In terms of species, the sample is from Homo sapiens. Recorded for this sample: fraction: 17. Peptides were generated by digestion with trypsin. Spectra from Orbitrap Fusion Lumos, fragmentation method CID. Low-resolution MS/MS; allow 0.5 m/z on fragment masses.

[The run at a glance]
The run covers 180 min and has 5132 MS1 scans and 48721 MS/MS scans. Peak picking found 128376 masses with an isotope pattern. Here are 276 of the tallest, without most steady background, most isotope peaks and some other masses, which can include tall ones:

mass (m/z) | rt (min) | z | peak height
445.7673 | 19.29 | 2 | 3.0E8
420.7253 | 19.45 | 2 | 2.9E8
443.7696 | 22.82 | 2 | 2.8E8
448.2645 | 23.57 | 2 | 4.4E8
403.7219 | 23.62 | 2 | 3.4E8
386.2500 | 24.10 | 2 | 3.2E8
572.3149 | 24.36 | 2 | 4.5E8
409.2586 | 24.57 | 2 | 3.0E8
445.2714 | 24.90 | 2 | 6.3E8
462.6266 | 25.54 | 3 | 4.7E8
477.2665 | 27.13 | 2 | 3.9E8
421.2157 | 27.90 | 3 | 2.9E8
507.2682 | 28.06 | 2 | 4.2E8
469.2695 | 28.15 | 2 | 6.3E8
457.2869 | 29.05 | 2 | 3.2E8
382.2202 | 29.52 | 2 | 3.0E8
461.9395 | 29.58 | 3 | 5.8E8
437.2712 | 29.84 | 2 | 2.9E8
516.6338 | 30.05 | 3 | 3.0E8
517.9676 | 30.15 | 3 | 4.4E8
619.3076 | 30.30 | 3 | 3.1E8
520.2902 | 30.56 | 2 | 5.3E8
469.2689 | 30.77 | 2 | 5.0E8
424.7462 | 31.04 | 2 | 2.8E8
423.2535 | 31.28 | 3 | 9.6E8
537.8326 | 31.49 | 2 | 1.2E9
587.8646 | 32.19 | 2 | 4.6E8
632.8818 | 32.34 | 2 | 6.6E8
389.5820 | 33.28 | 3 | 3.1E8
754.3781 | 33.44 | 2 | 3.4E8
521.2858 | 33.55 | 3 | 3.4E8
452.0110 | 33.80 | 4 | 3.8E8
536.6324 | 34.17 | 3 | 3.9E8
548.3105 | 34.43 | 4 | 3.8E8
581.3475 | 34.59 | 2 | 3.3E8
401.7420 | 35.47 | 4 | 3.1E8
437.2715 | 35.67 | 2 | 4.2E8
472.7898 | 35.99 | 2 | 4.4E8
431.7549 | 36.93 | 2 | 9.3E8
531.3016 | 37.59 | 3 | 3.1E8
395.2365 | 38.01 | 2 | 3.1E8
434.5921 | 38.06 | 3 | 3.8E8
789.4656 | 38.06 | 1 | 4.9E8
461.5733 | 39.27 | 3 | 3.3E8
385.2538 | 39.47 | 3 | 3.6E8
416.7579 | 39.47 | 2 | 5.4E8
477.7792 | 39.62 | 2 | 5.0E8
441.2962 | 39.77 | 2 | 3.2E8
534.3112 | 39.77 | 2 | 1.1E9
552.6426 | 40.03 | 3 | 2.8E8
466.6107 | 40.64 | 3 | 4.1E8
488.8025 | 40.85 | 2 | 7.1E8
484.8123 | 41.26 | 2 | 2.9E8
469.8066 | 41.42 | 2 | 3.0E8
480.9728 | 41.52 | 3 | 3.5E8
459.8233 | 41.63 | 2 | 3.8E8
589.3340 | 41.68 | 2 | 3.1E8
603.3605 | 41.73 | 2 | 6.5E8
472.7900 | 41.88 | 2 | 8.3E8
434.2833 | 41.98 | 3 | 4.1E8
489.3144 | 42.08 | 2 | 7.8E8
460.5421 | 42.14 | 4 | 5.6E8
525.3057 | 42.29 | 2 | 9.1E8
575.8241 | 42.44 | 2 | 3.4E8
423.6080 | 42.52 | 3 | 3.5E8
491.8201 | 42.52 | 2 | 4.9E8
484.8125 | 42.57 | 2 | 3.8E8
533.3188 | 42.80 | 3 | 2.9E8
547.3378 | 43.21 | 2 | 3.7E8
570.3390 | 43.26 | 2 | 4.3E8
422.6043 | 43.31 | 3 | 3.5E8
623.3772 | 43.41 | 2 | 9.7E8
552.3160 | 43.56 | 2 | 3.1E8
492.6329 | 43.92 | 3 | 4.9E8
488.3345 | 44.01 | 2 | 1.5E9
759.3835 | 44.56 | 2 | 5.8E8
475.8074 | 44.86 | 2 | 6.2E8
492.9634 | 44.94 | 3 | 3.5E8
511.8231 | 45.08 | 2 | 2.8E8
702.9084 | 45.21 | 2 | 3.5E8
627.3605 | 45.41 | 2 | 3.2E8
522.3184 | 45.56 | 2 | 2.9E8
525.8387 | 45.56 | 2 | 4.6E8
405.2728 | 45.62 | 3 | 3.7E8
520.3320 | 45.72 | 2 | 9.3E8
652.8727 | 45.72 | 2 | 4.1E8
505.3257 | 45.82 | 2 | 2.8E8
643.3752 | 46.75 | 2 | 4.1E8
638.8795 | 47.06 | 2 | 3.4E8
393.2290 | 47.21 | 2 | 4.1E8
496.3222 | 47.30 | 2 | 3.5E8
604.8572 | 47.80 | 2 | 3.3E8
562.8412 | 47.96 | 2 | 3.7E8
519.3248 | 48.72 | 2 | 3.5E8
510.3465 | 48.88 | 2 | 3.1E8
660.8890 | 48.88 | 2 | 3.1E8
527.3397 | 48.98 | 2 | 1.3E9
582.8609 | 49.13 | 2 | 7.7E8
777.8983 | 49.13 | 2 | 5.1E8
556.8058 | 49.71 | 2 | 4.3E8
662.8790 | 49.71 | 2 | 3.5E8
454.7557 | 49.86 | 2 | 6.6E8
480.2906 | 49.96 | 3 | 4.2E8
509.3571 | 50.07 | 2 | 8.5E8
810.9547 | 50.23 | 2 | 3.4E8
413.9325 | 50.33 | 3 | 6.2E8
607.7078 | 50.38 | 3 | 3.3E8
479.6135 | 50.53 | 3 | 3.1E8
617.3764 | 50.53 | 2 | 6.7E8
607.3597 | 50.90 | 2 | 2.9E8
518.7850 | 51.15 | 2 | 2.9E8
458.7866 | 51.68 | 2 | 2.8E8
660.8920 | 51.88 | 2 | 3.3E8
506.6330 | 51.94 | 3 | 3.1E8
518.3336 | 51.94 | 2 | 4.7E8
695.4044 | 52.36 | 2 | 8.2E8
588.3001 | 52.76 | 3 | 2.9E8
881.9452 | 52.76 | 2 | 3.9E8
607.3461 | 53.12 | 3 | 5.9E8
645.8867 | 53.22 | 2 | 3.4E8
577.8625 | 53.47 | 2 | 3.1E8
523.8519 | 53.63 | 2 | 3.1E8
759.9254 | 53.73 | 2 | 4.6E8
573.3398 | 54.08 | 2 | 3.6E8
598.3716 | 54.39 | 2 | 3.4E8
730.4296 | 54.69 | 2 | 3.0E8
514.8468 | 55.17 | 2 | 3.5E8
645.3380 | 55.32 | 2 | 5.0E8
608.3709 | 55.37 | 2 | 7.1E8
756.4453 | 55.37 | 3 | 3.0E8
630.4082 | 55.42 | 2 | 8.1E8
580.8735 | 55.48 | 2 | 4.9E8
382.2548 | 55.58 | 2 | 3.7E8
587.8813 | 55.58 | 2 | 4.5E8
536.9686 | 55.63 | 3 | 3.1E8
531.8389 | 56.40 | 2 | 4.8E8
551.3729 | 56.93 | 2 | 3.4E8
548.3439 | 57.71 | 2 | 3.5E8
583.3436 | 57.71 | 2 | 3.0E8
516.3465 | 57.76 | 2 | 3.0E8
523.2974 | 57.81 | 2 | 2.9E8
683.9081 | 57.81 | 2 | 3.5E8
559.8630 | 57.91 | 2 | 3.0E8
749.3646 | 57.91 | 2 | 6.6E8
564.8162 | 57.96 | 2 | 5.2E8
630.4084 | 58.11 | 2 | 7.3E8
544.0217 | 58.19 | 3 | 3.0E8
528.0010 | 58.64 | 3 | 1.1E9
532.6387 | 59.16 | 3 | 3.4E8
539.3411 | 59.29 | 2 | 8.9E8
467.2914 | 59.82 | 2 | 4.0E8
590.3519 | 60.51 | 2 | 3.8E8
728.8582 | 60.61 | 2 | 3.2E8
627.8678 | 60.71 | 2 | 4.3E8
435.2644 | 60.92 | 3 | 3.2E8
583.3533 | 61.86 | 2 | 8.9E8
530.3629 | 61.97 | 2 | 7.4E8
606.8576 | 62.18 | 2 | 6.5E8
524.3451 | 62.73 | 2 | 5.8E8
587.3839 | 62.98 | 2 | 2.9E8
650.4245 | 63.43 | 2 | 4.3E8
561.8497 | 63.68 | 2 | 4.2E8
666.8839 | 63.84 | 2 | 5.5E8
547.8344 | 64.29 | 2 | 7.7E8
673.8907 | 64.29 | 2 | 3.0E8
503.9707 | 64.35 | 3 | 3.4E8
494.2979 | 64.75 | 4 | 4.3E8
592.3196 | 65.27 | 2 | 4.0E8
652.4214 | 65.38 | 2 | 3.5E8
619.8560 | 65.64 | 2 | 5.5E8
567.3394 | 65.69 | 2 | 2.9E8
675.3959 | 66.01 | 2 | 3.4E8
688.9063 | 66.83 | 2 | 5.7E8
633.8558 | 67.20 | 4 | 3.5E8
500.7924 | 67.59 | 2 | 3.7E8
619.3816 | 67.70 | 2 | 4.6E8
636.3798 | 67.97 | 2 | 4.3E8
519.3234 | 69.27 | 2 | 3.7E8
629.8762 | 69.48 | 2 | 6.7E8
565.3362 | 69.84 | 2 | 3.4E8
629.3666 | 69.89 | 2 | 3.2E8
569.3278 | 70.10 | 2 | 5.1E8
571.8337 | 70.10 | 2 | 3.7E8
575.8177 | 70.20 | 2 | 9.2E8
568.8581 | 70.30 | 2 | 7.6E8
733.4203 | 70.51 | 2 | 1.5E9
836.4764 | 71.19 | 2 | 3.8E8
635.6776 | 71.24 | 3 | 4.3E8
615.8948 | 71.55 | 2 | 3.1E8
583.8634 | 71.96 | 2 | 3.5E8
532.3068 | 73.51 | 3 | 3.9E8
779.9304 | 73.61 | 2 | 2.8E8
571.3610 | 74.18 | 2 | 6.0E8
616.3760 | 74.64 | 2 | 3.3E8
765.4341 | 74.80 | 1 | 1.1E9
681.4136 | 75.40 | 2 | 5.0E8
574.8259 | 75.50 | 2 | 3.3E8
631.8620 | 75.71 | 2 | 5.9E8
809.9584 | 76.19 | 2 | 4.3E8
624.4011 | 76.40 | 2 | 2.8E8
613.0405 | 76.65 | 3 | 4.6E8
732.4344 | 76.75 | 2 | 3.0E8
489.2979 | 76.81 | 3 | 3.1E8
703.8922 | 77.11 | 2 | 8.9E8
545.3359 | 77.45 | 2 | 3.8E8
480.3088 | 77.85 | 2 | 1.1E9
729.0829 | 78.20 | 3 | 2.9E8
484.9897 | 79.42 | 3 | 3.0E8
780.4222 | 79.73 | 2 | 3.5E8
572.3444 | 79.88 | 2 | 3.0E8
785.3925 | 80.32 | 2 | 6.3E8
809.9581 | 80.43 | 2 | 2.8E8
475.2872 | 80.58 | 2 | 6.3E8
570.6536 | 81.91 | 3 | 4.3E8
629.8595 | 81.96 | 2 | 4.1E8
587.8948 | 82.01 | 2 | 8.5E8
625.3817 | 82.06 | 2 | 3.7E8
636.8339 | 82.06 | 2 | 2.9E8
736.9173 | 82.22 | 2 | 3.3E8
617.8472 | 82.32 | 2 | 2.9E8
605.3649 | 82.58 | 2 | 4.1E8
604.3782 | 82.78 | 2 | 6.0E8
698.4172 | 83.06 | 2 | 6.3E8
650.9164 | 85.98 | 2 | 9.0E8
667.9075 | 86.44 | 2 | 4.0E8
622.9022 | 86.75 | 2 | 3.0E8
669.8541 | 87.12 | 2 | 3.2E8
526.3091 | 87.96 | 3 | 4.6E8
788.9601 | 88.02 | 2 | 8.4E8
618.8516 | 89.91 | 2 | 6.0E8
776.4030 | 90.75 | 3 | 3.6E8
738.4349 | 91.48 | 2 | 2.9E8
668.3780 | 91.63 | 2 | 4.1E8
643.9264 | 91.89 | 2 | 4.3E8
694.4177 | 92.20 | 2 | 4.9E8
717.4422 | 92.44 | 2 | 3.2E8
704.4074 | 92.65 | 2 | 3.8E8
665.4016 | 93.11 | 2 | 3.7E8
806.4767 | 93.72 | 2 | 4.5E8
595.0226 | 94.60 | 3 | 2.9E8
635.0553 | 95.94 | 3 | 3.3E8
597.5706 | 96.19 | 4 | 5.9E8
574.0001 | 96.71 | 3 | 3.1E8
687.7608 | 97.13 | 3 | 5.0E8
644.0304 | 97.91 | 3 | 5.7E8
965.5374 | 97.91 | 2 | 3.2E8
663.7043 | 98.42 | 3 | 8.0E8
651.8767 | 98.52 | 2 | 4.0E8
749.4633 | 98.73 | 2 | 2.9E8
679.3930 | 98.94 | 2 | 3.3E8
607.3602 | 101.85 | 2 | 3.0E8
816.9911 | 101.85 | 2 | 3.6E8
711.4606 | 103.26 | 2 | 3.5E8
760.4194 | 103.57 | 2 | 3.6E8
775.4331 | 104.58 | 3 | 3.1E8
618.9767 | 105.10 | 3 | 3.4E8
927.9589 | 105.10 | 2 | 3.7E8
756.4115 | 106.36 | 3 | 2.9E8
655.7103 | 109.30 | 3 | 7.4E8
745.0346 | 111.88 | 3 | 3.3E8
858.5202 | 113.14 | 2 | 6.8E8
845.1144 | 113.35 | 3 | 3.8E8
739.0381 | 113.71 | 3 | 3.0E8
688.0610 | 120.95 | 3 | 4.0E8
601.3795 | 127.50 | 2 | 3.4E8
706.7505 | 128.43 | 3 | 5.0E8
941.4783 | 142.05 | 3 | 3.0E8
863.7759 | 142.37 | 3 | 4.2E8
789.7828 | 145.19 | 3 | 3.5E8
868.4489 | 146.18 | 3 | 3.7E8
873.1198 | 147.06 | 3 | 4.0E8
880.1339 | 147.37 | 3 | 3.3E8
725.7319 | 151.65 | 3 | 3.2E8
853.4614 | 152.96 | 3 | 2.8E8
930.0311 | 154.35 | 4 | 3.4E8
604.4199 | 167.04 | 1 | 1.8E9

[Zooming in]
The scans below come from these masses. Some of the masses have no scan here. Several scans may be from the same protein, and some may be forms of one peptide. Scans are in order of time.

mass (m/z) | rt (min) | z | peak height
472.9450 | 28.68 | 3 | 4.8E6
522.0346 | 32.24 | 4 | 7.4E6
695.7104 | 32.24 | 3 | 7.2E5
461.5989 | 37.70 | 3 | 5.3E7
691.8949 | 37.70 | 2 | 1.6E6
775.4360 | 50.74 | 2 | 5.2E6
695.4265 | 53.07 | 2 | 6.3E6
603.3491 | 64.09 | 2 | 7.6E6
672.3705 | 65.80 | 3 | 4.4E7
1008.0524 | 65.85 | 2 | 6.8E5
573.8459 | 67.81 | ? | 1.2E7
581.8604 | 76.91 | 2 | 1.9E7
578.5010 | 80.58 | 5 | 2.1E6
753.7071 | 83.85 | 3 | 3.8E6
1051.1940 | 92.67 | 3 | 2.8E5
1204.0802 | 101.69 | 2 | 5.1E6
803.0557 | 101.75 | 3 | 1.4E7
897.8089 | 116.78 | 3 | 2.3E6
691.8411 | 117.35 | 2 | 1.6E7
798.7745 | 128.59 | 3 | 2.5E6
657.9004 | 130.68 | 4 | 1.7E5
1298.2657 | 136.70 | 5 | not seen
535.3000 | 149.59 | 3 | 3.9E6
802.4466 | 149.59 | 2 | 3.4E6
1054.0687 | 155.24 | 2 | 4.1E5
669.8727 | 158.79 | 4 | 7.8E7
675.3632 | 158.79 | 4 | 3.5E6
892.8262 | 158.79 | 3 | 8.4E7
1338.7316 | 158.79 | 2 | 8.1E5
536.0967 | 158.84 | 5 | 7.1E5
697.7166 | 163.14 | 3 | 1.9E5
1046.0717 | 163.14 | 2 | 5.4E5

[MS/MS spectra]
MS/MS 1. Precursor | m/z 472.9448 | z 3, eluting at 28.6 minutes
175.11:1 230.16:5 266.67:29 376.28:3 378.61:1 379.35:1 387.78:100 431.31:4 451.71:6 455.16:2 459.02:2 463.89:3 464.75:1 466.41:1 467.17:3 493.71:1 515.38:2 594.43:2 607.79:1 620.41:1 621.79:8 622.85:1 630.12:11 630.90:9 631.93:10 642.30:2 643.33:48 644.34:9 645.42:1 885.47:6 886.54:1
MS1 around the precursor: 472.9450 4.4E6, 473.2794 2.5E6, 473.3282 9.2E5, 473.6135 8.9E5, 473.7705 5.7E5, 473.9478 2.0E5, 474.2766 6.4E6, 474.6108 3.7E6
Labelled peaks:
* 387.78 = y4++
* 643.33 = b4+
* 266.67 = y2++
* 644.34 = b4+ isotope
* 621.79 = b7++
* 885.47 = b6+
* 431.31 = b2+
* 467.17 = p-H2O+++
* 515.38 = y2-NH3+
* 886.54 = b6+ isotope
Proposed sequence: (+229.16)-SNPDLEK(+229.16)R
How sure: 99%

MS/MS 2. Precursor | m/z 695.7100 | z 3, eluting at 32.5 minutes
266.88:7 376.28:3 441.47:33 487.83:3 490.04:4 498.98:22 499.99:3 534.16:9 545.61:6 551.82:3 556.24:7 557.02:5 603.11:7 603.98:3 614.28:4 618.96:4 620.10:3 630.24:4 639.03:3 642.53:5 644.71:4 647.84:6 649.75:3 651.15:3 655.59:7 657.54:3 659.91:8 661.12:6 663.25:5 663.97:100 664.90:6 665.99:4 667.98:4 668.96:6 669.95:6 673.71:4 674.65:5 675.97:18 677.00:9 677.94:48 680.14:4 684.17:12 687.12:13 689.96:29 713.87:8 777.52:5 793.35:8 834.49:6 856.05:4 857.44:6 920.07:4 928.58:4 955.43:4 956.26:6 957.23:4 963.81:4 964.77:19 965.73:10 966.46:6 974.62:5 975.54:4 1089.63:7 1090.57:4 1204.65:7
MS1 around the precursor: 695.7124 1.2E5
Labelled peaks:
* 441.47 = y5++
* 689.96 = p-H2O+++
* 498.98 = y6++
* 1204.65 = b7+
* 556.24 = y7++
* 1089.63 = b6+
* 974.62 = b5+
* 1090.57 = b6+ isotope
* 975.54 = b5+ isotope
* 376.28 = y1+
Proposed sequence: (+229.16)-SQGK(+229.16)DDDSFDRK(+229.16)
How sure: 98%

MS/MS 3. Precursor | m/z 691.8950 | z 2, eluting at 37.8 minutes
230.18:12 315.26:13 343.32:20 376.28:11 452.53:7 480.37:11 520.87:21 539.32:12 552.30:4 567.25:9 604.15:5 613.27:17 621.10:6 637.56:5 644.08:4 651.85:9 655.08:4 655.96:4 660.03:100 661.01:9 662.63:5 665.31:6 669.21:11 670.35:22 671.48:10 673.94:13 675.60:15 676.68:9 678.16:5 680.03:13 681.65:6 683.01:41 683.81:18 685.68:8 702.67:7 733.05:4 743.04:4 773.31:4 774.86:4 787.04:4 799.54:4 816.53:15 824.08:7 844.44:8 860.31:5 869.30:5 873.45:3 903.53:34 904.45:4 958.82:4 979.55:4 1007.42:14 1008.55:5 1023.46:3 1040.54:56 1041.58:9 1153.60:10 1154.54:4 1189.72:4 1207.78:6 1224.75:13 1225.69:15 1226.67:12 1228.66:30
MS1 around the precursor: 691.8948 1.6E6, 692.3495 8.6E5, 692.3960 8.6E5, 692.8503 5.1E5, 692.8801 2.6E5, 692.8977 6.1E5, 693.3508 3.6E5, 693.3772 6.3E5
Labelled peaks:
* 1040.54 = y6+
* 683.01 = p-H2O++
* 903.53 = y5+
* 520.87 = y6++
* 343.32 = b1+
* 816.53 = y4+
* 1007.42 = b6+
* 315.26 = a1+
* 539.32 = y2+
* 480.37 = b2+
* 376.28 = y1+
* 567.25 = b3+
* 1041.58 = y6+ isotope
* 844.44 = b5+
* 1008.55 = b6+ isotope
* 979.55 = a6+
* 799.54 = y4-NH3+
* 904.45 = y5+ isotope
* 1023.46 = y6-NH3+
Proposed sequence: (+229.16)-LHSNYYK(+229.16)
How sure: 99%

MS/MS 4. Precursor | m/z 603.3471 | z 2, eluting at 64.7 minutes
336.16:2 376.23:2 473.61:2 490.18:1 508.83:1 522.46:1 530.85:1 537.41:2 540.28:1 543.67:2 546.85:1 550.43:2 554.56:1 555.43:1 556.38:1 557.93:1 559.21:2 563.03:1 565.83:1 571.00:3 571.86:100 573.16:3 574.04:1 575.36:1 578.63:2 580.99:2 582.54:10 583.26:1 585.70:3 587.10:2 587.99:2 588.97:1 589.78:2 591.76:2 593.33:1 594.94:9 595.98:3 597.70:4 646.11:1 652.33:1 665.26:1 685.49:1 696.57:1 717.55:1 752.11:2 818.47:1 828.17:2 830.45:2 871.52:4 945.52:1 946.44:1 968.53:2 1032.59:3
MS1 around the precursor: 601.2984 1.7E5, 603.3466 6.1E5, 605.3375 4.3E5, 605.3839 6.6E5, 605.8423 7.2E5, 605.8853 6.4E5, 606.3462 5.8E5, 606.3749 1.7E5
Labelled peaks: none made
Proposed sequence: no peptide assigned

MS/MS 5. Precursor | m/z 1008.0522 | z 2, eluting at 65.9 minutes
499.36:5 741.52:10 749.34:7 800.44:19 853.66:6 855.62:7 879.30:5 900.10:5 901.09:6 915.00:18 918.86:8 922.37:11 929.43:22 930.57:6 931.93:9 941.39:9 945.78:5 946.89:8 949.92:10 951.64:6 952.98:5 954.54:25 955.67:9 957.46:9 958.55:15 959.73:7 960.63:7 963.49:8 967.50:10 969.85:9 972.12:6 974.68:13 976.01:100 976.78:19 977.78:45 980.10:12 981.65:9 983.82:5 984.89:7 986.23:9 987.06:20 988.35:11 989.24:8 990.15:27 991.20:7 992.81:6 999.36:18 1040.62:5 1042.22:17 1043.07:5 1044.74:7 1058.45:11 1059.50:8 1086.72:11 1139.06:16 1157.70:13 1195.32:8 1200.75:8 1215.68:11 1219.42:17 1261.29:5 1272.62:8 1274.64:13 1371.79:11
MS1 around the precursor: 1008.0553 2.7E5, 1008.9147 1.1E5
Labelled peaks:
* 929.43 = y9+
* 800.44 = y8+
* 999.36 = p-H2O++
* 1274.64 = y12+
* 1215.68 = b8+
* 1086.72 = b7+
* 1371.79 = b10+
* 1058.45 = y10+
* 741.52 = b4+
* 957.46 = b6+
* 1272.62 = b9+
* 1059.50 = y10+ isotope
* 930.57 = y9+ isotope
* 1040.62 = y10-H2O+
* 499.36 = b2+
Proposed sequence: (+229.16)-IRLESEEEGVPSTAIR
How sure: 90%

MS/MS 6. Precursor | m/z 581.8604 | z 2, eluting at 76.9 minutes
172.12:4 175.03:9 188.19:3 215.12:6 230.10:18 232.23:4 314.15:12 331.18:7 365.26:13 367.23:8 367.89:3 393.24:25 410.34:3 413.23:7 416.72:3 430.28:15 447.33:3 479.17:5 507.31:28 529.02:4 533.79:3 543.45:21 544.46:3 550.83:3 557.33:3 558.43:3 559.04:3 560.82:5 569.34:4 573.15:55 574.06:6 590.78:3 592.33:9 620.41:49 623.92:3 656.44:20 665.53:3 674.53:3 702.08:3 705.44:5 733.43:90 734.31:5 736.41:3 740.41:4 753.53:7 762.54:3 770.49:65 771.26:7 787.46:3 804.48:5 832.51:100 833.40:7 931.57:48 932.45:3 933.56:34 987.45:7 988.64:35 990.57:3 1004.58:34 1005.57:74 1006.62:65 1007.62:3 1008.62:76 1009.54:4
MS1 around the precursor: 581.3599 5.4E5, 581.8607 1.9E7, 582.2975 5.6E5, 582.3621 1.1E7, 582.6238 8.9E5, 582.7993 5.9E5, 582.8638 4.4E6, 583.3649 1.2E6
Labelled peaks:
* 832.51 = b5+
* 733.43 = b4+
* 770.49 = y7+
* 573.15 = p-H2O++
* 620.41 = b3+
* 931.57 = b6+
* 988.64 = b7+
* 507.31 = b2+
* 393.24 = b1+
* 543.45 = y5+
* 656.44 = y6+
* 430.28 = y4+
* 365.26 = a1+
* 314.15 = y3-NH3+
* 592.33 = a3+
* 175.03 = y1+
* 753.53 = y7-NH3+
* 833.40 = b5+ isotope
* 331.18 = y3+
* 413.23 = y4-NH3+
* 215.12 = y2-NH3+
* 734.31 = b4+ isotope
* 705.44 = a4+
* 804.48 = a5+
* 232.23 = y2+
* 932.45 = b6+ isotope
* 544.46 = y5+ isotope
Proposed sequence: (+229.16)-YNLIVVGR
How sure: 99%

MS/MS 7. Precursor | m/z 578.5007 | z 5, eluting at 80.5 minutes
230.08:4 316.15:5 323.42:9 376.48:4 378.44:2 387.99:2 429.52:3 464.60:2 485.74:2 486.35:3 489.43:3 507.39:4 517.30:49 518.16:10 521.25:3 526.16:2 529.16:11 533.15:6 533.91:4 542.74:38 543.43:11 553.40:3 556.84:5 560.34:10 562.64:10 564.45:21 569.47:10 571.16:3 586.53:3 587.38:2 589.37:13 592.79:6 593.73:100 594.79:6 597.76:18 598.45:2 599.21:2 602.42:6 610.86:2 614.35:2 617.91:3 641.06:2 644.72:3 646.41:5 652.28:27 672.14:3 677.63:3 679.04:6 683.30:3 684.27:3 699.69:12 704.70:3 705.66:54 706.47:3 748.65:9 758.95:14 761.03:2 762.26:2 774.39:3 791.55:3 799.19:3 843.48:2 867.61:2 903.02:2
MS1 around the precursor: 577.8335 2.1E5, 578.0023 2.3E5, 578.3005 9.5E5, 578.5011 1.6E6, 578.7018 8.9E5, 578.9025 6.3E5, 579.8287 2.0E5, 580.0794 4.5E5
Labelled peaks:
* 705.66 = y15+++
* 517.30 = b3+
* 542.74 = y7++
* 652.28 = y14+++
* 597.76 = y13+++
* 758.95 = y16+++
* 518.16 = b3+ isotope
* 748.65 = y10++ or b17+++
* 323.42 = y3++
* 774.39 = b5+
* 799.19 = y11++
* 761.03 = b11++
* 614.35 = b4+
* 903.02 = b13++
Proposed sequence: (+229.16)-TADPC(+57.02)C(+57.02)YGHTQFHLLPDK(+229.16)LR with an M+1 precursor
How sure: 99%

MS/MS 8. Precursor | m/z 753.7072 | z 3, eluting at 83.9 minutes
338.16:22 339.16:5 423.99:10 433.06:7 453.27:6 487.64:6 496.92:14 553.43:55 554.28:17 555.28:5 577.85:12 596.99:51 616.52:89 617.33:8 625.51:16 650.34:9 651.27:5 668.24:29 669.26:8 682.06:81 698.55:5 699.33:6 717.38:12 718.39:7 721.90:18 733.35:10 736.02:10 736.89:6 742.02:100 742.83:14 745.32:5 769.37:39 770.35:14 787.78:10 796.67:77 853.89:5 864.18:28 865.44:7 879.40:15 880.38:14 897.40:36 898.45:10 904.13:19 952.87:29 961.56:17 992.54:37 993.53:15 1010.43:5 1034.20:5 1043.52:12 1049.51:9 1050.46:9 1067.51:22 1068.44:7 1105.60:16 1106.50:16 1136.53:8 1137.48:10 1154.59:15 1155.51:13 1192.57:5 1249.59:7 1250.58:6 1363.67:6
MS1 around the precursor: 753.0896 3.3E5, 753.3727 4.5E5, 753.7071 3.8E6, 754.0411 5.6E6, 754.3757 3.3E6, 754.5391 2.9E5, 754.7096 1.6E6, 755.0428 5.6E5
Labelled peaks:
* 616.52 = b10-H2O++ or b4+
* 682.06 = b11++
* 796.67 = b13++
* 553.43 = b8++
* 596.99 = b9++
* 769.37 = y6+
* 992.54 = b7+
* 897.40 = y7+
* 668.24 = y5+
* 1067.51 = y9+
* 338.16 = y2+
* 904.13 = b15++
* 554.28 = y4+
* 961.56 = b16++
* 1105.60 = b8+
* 625.51 = b10++ or y11-H2O++
* 1154.59 = y10+
* 879.40 = y7-H2O+
* 770.35 = y6+ isotope
* 496.92 = b7++ or y8-H2O++
* 1155.51 = y10+ isotope
* 717.38 = b5+
* 577.85 = y10++
* 898.45 = y7+ isotope
* 650.34 = y5-H2O+
* 1050.46 = y9-NH3+
* 1049.51 = y9-H2O+
* 669.26 = y5+ isotope
* 1136.53 = y10-H2O+
* 718.39 = b5+ isotope
* 1068.44 = y9+ isotope
* 453.27 = y3+
* 699.33 = b5-H2O+
* 1034.20 = b17-H2O++
* 698.55 = y12++
* 555.28 = y4+ isotope
* 1010.43 = y8+
* 1192.57 = b9+
Proposed sequence: (+229.16)-GEEATFQISGLQTNTDYR
How sure: 99%

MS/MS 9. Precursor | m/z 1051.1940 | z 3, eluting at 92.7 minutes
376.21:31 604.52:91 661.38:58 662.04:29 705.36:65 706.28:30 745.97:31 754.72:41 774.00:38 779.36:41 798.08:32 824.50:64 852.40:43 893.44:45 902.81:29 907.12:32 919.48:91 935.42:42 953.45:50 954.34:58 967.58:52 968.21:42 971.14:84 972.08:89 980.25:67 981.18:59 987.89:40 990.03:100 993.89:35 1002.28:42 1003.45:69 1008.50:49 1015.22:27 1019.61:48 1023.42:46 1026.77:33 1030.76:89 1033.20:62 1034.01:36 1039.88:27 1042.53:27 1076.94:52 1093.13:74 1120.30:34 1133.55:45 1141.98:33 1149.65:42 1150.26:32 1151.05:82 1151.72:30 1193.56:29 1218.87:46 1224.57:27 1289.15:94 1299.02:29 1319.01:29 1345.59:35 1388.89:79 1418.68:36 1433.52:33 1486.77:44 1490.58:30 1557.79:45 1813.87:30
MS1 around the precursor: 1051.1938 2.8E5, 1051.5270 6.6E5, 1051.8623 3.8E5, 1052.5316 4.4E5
Labelled peaks:
* 604.52 = b6++
* 1030.76 = y16++
* 1151.05 = b16++
* 1388.89 = b20++
* 1093.13 = b15++
* 705.36 = y4+
* 661.38 = b7++
* 967.58 = y6+
* 1557.79 = y11+
* 1486.77 = y10+
* 852.40 = y5+
* 779.36 = y11++
* 754.72 = b9++
* 907.12 = b12++
* 798.08 = b10++
* 376.21 = y1+
* 706.28 = y4+ isotope
* 1813.87 = y14-NH3+
* 1193.56 = y8-NH3+
* 1224.57 = b17++
Proposed sequence: (+229.16)-QK(+229.16)EFTDNVSSAFEQDDFEEAK(+229.16)
How sure: 99%

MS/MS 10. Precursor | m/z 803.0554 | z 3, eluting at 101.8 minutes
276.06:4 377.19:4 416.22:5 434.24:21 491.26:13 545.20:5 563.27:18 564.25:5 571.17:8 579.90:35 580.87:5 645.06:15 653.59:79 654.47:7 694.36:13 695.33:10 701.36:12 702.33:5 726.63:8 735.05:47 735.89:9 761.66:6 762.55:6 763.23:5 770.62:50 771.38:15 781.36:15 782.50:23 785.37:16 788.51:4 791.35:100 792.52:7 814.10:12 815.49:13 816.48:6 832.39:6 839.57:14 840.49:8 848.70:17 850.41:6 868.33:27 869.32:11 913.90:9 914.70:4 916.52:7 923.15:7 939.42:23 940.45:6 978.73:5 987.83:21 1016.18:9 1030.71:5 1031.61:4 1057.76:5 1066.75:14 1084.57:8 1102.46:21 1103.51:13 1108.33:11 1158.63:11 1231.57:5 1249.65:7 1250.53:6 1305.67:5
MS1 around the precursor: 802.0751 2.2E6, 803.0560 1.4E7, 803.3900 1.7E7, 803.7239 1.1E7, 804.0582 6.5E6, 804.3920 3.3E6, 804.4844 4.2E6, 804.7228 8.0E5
Labelled peaks:
* 653.59 = b9++
* 770.62 = b11++
* 735.05 = b10++
* 579.90 = b8++
* 868.33 = y8+
* 939.42 = y9+
* 1102.46 = y10+
* 987.83 = b15++
* 434.24 = y4+
* 563.27 = y5+
* 848.70 = b13-H2O++
* 781.36 = y7+
* 1066.75 = b17++
* 491.26 = b2+
* 815.49 = b5+
* 694.36 = y6+
* 1103.51 = y10+ isotope
* 701.36 = b4+
* 814.10 = b12++
* 1158.63 = b8+
* 869.32 = y8+ isotope
* 913.90 = b14-H2O++
* 1016.18 = y18++ or b16++
* 1084.57 = y10-H2O+
* 916.52 = b6+
* 1249.65 = y11+
* 923.15 = b14++
* 1250.53 = y11+ isotope
* 850.41 = y8-H2O+
* 816.48 = b5+ isotope
* 940.45 = y9+ isotope
* 545.20 = y5-H2O+
* 416.22 = y4-H2O+
* 1231.57 = y11-H2O+
* 1305.67 = b9+
* 702.33 = b4+ isotope
* 564.25 = y5+ isotope
* 276.06 = y2+
Proposed sequence: (+229.16)-FNPLNTNQFYASSMEGTTR
How sure: 99%

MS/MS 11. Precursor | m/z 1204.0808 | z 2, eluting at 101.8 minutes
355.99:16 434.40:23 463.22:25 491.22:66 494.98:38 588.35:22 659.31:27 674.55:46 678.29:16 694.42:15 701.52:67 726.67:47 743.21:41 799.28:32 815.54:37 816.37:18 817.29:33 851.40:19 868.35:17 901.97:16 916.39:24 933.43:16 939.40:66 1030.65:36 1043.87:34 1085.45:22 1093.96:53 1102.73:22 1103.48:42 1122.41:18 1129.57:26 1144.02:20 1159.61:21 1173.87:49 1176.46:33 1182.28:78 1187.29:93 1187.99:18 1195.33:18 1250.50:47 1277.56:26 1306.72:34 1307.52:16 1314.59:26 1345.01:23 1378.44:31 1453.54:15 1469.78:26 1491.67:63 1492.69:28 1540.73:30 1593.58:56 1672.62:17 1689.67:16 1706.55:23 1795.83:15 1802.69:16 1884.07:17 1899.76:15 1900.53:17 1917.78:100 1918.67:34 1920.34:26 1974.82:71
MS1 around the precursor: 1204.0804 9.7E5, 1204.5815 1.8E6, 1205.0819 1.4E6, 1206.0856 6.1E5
The same neutral mass as scan 10, in a different charge state and at about the same time. Recurring here: scan 10's b4+, b5+, b6+, y4+, y6+, y8+, y9+ and y10+.
Labelled peaks:
* 701.52 = b4+
* 491.22 = b2+
* 939.40 = y9+
* 1491.67 = y13+
* 815.54 = b5+
* 1030.65 = b7+
* 1492.69 = y13+ isotope
* 463.22 = a2+
* 916.39 = b6+
* 434.40 = y4+
* 1706.55 = y15+
* 1085.45 = y10-NH3+
* 1102.73 = y10+
* 588.35 = b3+
* 851.40 = y8-NH3+
* 816.37 = b5+ isotope
* 1195.33 = p-H2O++
* 868.35 = y8+
* 1689.67 = y15-NH3+
* 1899.76 = y17-NH3+
* 694.42 = y6+
Proposed sequence: (+229.16)-FNPLNTNQFYASSMEGTTR
How sure: 99%

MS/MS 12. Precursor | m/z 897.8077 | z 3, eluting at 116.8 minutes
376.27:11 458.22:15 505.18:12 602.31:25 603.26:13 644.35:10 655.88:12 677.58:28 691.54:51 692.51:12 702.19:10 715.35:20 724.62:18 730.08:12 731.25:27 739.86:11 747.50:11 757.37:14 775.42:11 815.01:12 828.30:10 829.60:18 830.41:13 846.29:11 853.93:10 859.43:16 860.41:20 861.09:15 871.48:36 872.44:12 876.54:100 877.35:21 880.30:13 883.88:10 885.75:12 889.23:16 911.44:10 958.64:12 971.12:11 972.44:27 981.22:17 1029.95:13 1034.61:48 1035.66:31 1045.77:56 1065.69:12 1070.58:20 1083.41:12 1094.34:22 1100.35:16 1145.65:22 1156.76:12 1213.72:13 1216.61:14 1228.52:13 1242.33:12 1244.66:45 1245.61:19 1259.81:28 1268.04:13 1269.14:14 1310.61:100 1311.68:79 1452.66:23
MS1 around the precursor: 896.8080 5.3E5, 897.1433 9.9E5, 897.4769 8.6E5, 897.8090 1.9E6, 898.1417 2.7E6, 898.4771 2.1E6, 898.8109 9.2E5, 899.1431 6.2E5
Labelled peaks:
* 1310.61 = y11+
* 1311.68 = y11+ isotope
* 1045.77 = b15++
* 691.54 = b9++
* 1034.61 = b6+
* 1244.66 = b8+
* 871.48 = b5+
* 1035.66 = b6+ isotope
* 731.25 = y6+
* 972.44 = y8+
* 602.31 = y5+
* 1094.34 = b16++
* 860.41 = b12++
* 1245.61 = b8+ isotope
* 829.60 = y14++
* 724.62 = y12++
* 981.22 = b14++
* 859.43 = y7+
* 458.22 = b2+
* 757.37 = b4+
* 1213.72 = y10+
* 603.26 = y5+ isotope
* 872.44 = b5+ isotope
* 655.88 = y11++
* 505.18 = y4+
* 739.86 = b10++
* 911.44 = y15++
* 644.35 = b3+
Proposed sequence: (+229.16)-EVWLNYPLHPLQLQEPNTDR
How sure: 99%

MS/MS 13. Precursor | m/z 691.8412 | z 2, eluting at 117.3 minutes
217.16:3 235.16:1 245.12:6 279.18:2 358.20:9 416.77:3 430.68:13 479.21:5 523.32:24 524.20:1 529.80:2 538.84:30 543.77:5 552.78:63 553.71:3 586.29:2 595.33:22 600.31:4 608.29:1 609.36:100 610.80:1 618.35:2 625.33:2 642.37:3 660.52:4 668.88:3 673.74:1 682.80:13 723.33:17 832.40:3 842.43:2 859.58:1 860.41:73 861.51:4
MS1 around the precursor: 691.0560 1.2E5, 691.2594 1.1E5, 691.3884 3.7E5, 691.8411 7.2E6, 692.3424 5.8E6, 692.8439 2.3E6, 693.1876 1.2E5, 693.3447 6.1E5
Labelled peaks:
* 609.36 = b8++
* 860.41 = b5+
* 552.78 = b7++
* 523.32 = y4+
* 723.33 = b4+
* 430.68 = b5++
* 682.80 = p-H2O++
* 479.21 = b6++
* 861.51 = b5+ isotope
* 642.37 = y5-H2O+
* 832.40 = a5+
* 279.18 = y2+
* 842.43 = b5-H2O+
* 608.29 = b3+
* 524.20 = y4+ isotope
Proposed sequence: (+229.16)-FC(+57.02)ADHPFLF
How sure: 99%

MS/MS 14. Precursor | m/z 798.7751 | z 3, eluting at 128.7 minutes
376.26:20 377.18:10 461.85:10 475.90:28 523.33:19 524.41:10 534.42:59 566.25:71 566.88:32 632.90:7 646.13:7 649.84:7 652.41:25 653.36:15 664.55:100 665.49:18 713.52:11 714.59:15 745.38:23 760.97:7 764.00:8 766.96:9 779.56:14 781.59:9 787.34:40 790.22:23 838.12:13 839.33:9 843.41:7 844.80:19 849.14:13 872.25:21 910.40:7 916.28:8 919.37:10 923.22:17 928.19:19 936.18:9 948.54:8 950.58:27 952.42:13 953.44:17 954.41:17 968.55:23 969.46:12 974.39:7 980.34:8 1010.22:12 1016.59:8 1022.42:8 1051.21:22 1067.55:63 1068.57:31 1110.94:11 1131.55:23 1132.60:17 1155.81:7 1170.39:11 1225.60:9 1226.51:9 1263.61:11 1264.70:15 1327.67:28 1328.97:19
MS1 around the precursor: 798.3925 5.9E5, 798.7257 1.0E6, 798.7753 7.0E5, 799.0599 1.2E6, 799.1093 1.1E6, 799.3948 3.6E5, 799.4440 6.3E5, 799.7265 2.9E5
Labelled peaks:
* 664.55 = y10++
* 566.25 = y8++
* 1067.55 = b8+
* 534.42 = b8++
* 787.34 = b6-H2O+
* 1068.57 = b8+ isotope
* 1327.67 = y10+
* 745.38 = b12++
* 968.55 = b7+
* 1131.55 = y8+
* 376.26 = y1+
* 1132.60 = y8+ isotope
* 953.44 = b16++
* 1010.22 = b17++
* 969.46 = b7+ isotope
* 1263.61 = b10+
* 1016.59 = y7-H2O+
Proposed sequence: (+229.16)-VFNGASYVPVPEDGPFLK(+229.16)
How sure: 90%

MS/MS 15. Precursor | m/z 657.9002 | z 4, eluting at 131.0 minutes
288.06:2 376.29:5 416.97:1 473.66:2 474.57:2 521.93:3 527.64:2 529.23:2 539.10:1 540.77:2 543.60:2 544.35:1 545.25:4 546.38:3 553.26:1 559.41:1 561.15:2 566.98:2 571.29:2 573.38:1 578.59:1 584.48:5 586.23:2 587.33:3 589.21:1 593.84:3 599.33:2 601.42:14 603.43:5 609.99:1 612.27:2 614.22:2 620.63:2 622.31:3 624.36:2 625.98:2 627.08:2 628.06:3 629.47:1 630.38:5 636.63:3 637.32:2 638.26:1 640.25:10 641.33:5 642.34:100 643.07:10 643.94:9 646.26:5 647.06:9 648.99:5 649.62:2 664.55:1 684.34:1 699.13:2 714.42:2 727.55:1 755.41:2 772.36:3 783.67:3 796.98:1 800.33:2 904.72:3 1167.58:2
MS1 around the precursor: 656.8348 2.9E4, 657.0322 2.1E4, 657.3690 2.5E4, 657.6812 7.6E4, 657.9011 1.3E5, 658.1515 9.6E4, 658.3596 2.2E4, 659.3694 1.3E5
Labelled peaks: none made
Proposed sequence: no peptide assigned

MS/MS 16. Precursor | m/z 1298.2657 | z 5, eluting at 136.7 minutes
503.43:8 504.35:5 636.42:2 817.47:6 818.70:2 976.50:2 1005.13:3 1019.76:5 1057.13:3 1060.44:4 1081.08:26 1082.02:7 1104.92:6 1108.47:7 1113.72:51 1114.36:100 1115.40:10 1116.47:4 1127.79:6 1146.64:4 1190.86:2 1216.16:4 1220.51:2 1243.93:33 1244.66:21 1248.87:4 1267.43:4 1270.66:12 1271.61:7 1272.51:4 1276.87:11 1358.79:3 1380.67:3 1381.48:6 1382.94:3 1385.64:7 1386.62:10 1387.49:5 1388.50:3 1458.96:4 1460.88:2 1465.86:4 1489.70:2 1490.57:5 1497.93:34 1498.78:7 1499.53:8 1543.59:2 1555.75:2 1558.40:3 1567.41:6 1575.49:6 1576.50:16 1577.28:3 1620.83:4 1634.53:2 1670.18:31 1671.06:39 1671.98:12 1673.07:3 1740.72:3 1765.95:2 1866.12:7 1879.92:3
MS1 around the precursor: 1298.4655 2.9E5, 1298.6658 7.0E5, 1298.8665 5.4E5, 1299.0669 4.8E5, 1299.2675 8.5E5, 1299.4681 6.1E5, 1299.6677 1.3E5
Labelled peaks: none made
Proposed sequence: unidentified

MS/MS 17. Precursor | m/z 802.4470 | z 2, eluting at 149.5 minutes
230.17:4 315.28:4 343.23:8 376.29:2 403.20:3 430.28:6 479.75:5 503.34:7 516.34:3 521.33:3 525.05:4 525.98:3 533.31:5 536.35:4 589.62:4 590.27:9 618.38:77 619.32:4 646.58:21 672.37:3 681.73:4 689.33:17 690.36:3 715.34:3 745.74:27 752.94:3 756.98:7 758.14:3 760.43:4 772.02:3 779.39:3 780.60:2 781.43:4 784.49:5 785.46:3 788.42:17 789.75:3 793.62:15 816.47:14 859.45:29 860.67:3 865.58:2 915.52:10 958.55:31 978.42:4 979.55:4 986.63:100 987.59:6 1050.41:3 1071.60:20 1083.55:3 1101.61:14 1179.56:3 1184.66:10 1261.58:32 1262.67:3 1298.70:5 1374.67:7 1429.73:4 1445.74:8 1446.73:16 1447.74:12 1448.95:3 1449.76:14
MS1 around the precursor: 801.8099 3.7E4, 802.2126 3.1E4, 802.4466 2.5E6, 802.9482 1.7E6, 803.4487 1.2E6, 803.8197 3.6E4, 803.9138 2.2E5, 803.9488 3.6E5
Labelled peaks:
* 986.63 = y9+
* 618.38 = b3+
* 1261.58 = y11+
* 958.55 = b7+
* 859.45 = b6+
* 1071.60 = b8+
* 689.33 = b4+
* 788.42 = b5+
* 793.62 = p-H2O++
* 816.47 = y7+
* 1101.61 = y10+
* 915.52 = y8+
* 1184.66 = b9+
* 590.27 = a3+
* 343.23 = b1+
* 503.34 = b2+
* 987.59 = y9+ isotope
* 1298.70 = b10+
* 533.31 = y4+
* 619.32 = b3+ isotope
* 315.28 = a1+
* 1429.73 = b11+
* 760.43 = a5+
* 1083.55 = y10-H2O+
* 403.20 = y3-NH3+
* 690.36 = b4+ isotope
* 516.34 = y4-NH3+
* 1262.67 = y11+ isotope
* 672.37 = b4-NH3+
Proposed sequence: (+229.16)-LC(+57.02)DAVAVLLNMR
How sure: 99%

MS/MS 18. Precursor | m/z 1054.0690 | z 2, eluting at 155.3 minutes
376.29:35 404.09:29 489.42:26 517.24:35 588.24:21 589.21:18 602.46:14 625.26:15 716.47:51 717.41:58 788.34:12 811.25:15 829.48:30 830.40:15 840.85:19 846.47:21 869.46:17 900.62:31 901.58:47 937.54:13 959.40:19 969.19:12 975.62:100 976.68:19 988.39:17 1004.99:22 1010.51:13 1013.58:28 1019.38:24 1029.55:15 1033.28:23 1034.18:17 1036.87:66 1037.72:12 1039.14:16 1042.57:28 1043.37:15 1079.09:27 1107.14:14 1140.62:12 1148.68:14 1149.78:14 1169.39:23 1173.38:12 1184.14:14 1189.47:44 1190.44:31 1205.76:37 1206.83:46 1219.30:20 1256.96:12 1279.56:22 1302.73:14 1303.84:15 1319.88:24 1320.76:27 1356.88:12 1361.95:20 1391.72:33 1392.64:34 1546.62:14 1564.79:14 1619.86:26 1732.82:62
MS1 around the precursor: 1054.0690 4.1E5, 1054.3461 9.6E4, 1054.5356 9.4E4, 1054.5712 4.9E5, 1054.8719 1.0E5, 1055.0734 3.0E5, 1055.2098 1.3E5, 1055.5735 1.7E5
Labelled peaks:
* 717.41 = b6+
* 716.47 = y4+
* 1189.47 = b11-H2O+
* 1205.76 = y9+
* 376.29 = y1+
* 517.24 = b4+
* 1392.64 = b13+ isotope
* 1391.72 = b13+
* 1190.44 = b11-H2O+ isotope
* 900.62 = y6+
* 829.48 = y5+
* 404.09 = b3+
* 489.42 = y2+
* 1319.88 = y10+
* 588.24 = b5+
* 959.40 = b9+
* 830.40 = y5+ isotope
* 1148.68 = y8+
* 602.46 = y3+
* 1302.73 = y10-NH3+
* 788.34 = b7+
Proposed sequence: (+42.01)-M(+15.99)DVLAEANGTFALNLLK(+229.16)
How sure: 99%

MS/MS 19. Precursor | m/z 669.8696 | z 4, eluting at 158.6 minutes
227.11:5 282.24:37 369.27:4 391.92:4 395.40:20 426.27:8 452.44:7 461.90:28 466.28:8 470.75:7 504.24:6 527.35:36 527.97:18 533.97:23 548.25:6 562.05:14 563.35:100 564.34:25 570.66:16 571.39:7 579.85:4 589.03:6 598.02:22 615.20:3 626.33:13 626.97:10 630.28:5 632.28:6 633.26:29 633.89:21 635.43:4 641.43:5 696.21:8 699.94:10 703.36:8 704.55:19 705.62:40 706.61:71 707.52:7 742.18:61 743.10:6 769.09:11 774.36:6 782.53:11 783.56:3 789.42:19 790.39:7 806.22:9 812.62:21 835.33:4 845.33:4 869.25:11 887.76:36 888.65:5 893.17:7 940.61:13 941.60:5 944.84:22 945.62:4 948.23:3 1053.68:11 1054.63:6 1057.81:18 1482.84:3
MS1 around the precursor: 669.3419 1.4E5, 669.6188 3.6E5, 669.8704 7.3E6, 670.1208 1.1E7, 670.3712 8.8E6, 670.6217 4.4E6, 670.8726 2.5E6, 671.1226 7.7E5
Labelled peaks:
* 563.35 = y5+
* 706.61 = b13++
* 742.18 = b14++
* 282.24 = y5++
* 887.76 = b16++
* 527.35 = b9++
* 633.26 = y11++
* 564.34 = y5+ isotope
* 533.97 = y9++
* 944.84 = b17++
* 598.02 = y10++
* 812.62 = y15++
* 395.40 = y7++
* 789.42 = y7+
* 704.55 = y13++
* 1057.81 = b19++
* 940.61 = b8+
* 769.09 = y14++
* 1053.68 = b9+
* 869.25 = y16++
* 782.53 = b6+
* 806.22 = b15++
* 466.28 = y4+
* 452.44 = y8++
* 790.39 = y7+ isotope
* 1054.63 = b9+ isotope
* 941.60 = b8+ isotope
* 641.43 = a5+
* 369.27 = y3+
* 783.56 = b6+ isotope
* 1482.84 = b14+
* 948.23 = y18++
Proposed sequence: (+229.16)-ILGGVISAISEAAAQYNPEPPPPR
How sure: 99%

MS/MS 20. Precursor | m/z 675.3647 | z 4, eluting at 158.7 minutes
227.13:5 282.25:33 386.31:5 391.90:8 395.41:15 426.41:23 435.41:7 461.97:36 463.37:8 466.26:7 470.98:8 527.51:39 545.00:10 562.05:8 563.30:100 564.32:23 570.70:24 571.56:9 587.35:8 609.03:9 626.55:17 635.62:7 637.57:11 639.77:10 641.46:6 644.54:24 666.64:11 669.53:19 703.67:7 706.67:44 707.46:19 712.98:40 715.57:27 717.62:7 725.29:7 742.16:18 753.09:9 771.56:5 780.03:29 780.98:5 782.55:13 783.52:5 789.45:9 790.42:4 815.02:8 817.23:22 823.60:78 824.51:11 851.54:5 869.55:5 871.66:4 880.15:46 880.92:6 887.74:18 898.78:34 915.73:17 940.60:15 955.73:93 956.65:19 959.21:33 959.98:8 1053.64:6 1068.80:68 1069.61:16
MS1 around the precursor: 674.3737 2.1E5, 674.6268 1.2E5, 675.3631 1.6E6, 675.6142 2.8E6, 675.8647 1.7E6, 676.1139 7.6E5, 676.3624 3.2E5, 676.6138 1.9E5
Labelled peaks: none made
Proposed sequence: no peptide assigned

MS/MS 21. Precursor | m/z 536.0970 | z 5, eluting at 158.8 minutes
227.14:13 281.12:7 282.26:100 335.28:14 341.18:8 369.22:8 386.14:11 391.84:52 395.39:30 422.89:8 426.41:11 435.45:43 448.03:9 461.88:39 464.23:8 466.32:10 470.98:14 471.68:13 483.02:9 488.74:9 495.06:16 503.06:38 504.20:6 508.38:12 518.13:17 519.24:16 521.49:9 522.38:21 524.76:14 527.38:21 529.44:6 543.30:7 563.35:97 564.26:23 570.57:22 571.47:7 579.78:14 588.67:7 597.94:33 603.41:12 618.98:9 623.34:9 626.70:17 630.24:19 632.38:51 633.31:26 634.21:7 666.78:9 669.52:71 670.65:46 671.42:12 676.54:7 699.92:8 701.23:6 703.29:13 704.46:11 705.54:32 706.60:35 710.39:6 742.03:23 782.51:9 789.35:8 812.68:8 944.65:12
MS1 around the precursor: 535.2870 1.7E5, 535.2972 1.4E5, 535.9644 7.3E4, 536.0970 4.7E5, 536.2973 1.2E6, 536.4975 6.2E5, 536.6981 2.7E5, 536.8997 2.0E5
The same neutral mass as scan 19, at another charge and at about the same time. The peaks in common include scan 19's y3+, y4+, y5+, y5++, y7+, y7++, y10++ and y15++.
Labelled peaks:
* 282.26 = y5++
* 563.35 = y5+
* 669.52 = b5+
* 706.60 = b13++
* 597.94 = y10++
* 395.39 = y7++
* 564.26 = y5+ isotope
* 742.03 = b14++
* 570.57 = b4+
* 944.65 = b17++
* 466.32 = y4+
* 782.51 = b6+
* 369.22 = y3+
* 812.68 = y15++
* 789.35 = y7+
* 571.47 = b4+ isotope
Proposed sequence: (+229.16)-ILGGVISAISEAAAQYNPEPPPPR
How sure: 90%

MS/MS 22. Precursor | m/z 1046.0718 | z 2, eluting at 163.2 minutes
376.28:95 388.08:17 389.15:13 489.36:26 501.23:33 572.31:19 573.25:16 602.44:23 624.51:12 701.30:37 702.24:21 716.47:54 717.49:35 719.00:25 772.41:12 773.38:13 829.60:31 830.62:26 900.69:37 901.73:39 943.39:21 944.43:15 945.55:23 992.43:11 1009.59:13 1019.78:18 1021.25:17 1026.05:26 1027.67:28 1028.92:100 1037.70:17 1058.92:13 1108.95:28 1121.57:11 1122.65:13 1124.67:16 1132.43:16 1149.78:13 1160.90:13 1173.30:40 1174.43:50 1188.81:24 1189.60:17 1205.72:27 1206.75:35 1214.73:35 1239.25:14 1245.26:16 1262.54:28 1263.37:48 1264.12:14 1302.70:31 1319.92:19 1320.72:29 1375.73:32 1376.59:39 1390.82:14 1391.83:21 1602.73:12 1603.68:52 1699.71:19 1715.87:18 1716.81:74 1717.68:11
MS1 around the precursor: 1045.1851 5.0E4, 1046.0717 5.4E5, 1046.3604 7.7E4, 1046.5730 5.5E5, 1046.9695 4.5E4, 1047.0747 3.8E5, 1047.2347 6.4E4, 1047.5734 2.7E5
Relative to scan 18, the neutral mass is about 15.99 Da lighter. Recurring here: scan 18's y1+, y2+, y3+, y4+, y5+, y6+, y9+ and y10+. Shifted by that mass: that scan's b3+ to 388.08, b4+ to 501.23, b5+ to 572.31, b6+ to 701.30, b7+ to 772.41.
Labelled peaks:
* 376.28 = y1+
* 716.47 = y4+
* 900.69 = y6+
* 701.30 = b6+
* 501.23 = b4+
* 1375.73 = b13+
* 829.60 = y5+
* 1262.54 = b12+
* 1205.72 = y9+
* 489.36 = y2+
* 1188.81 = y9-NH3+
* 602.44 = y3+
* 702.24 = b6+ isotope
* 943.39 = b9+
* 1319.92 = y10+
* 572.31 = b5+
* 1715.87 = b16+
* 388.08 = b3+
* 944.43 = b9+ isotope
* 1390.82 = y11+
* 1602.73 = b15+
* 772.41 = b7+
Proposed sequence: (+42.01)-MDVLAEANGTFALNLLK(+229.16)
How sure: 99%

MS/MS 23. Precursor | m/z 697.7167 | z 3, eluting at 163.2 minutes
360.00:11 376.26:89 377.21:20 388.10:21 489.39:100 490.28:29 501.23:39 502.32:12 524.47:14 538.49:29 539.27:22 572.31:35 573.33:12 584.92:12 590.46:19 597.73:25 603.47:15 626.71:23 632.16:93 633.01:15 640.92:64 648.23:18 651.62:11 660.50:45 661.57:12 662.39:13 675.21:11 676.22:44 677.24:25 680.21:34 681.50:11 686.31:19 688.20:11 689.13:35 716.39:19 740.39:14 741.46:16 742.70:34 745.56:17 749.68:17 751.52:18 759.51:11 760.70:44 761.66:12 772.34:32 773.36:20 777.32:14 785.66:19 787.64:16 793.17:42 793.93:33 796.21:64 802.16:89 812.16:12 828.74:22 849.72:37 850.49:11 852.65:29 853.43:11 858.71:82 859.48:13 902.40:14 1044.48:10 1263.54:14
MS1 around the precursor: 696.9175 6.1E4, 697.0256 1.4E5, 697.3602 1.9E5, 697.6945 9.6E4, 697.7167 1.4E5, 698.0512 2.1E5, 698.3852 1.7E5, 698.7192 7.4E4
Same neutral mass as scan 22, at another charge and at about the same time. The peaks in common include scan 22's b3+, b4+, b5+, b7+, y1+, y2+ and y4+.
Labelled peaks:
* 489.39 = y2+
* 632.16 = b12++
* 802.16 = b15++
* 376.26 = y1+
* 858.71 = b16++
* 796.21 = y13++
* 660.50 = y10++
* 760.70 = y12++
* 793.17 = b15-H2O++
* 501.23 = b4+
* 849.72 = b16-H2O++
* 572.31 = b5+
* 772.34 = b7+
* 852.65 = y14++
* 490.28 = y2+ isotope
* 388.10 = b3+
* 773.36 = b7+ isotope
* 377.21 = y1+ isotope
* 716.39 = y4+
* 745.56 = b14++
* 603.47 = y9++
* 524.47 = y7++
* 502.32 = b4+ isotope
* 573.33 = b5+ isotope
* 1044.48 = b10+
Proposed sequence: (+42.01)-MDVLAEANGTFALNLLK(+229.16)
How sure: 99%

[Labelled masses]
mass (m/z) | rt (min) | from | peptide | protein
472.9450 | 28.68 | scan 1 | (+229.16)-SNPDLEK(+229.16)R | KLF5
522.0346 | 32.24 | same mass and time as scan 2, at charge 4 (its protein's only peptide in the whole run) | (+229.16)-SQGK(+229.16)DDDSFDRK(+229.16) | MLPH (rests on one peptide)
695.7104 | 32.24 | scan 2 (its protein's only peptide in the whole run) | (+229.16)-SQGK(+229.16)DDDSFDRK(+229.16) | MLPH (rests on one peptide)
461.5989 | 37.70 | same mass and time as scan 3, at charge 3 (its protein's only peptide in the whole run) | (+229.16)-LHSNYYK(+229.16) | UQCC2 (rests on one peptide)
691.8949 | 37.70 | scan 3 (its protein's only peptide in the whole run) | (+229.16)-LHSNYYK(+229.16) | UQCC2 (rests on one peptide)
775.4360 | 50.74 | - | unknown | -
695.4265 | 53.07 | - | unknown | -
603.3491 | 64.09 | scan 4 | unknown | -
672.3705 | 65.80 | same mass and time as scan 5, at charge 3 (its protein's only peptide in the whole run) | (+229.16)-IRLESEEEGVPSTAIR | CDK1 (rests on one peptide)
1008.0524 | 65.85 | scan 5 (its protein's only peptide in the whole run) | (+229.16)-IRLESEEEGVPSTAIR | CDK1 (rests on one peptide)
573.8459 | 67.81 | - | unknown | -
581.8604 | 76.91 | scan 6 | (+229.16)-YNLIVVGR | DDB2
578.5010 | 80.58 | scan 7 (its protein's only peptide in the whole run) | (+229.16)-TADPC(+57.02)C(+57.02)YGHTQFHLLPDK(+229.16)LR with an M+1 precursor | MRPS30 (rests on one peptide)
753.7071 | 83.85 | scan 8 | (+229.16)-GEEATFQISGLQTNTDYR | FNDC3B
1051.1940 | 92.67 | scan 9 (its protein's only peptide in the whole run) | (+229.16)-QK(+229.16)EFTDNVSSAFEQDDFEEAK(+229.16) | HSCB (rests on one peptide)
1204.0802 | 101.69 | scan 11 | (+229.16)-FNPLNTNQFYASSMEGTTR | DDB2
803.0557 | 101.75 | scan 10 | (+229.16)-FNPLNTNQFYASSMEGTTR | DDB2
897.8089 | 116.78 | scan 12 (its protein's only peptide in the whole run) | (+229.16)-EVWLNYPLHPLQLQEPNTDR | DROSHA (rests on one peptide)
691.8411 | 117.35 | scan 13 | (+229.16)-FC(+57.02)ADHPFLF | SERPINB6 (or a close relative)
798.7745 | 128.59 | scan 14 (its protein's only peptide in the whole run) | (+229.16)-VFNGASYVPVPEDGPFLK(+229.16) | AP5M1 (rests on one peptide)
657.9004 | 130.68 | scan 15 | unknown | -
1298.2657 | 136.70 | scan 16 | unknown | -
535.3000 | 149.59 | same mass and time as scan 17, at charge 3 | (+229.16)-LC(+57.02)DAVAVLLNMR | LSS
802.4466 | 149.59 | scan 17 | (+229.16)-LC(+57.02)DAVAVLLNMR | LSS
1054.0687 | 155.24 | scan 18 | (+42.01)-M(+15.99)DVLAEANGTFALNLLK(+229.16) | SERPINB6
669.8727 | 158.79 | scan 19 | (+229.16)-ILGGVISAISEAAAQYNPEPPPPR | CAPNS1
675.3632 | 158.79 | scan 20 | unknown | -
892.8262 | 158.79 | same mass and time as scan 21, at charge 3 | (+229.16)-ILGGVISAISEAAAQYNPEPPPPR | CAPNS1
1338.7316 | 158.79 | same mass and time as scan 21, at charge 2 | (+229.16)-ILGGVISAISEAAAQYNPEPPPPR | CAPNS1
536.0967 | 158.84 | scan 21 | (+229.16)-ILGGVISAISEAAAQYNPEPPPPR | CAPNS1
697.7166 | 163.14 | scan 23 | (+42.01)-MDVLAEANGTFALNLLK(+229.16) | SERPINB6
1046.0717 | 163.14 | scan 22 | (+42.01)-MDVLAEANGTFALNLLK(+229.16) | SERPINB6

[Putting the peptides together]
- Scans 6, 10 and 11: 2 peptides of DNA damage-binding protein 2 (DDB2, Q92466). These scans cover residues 164-182 and 348-355 of its 427 residues.
- Scans 13, 18, 22 and 23: 2 peptides of Serpin B6 (SERPINB6, P35237). These scans cover residues 1-17 and 349-357 of its 376 residues. 1 of the peptides could also come from a close relative.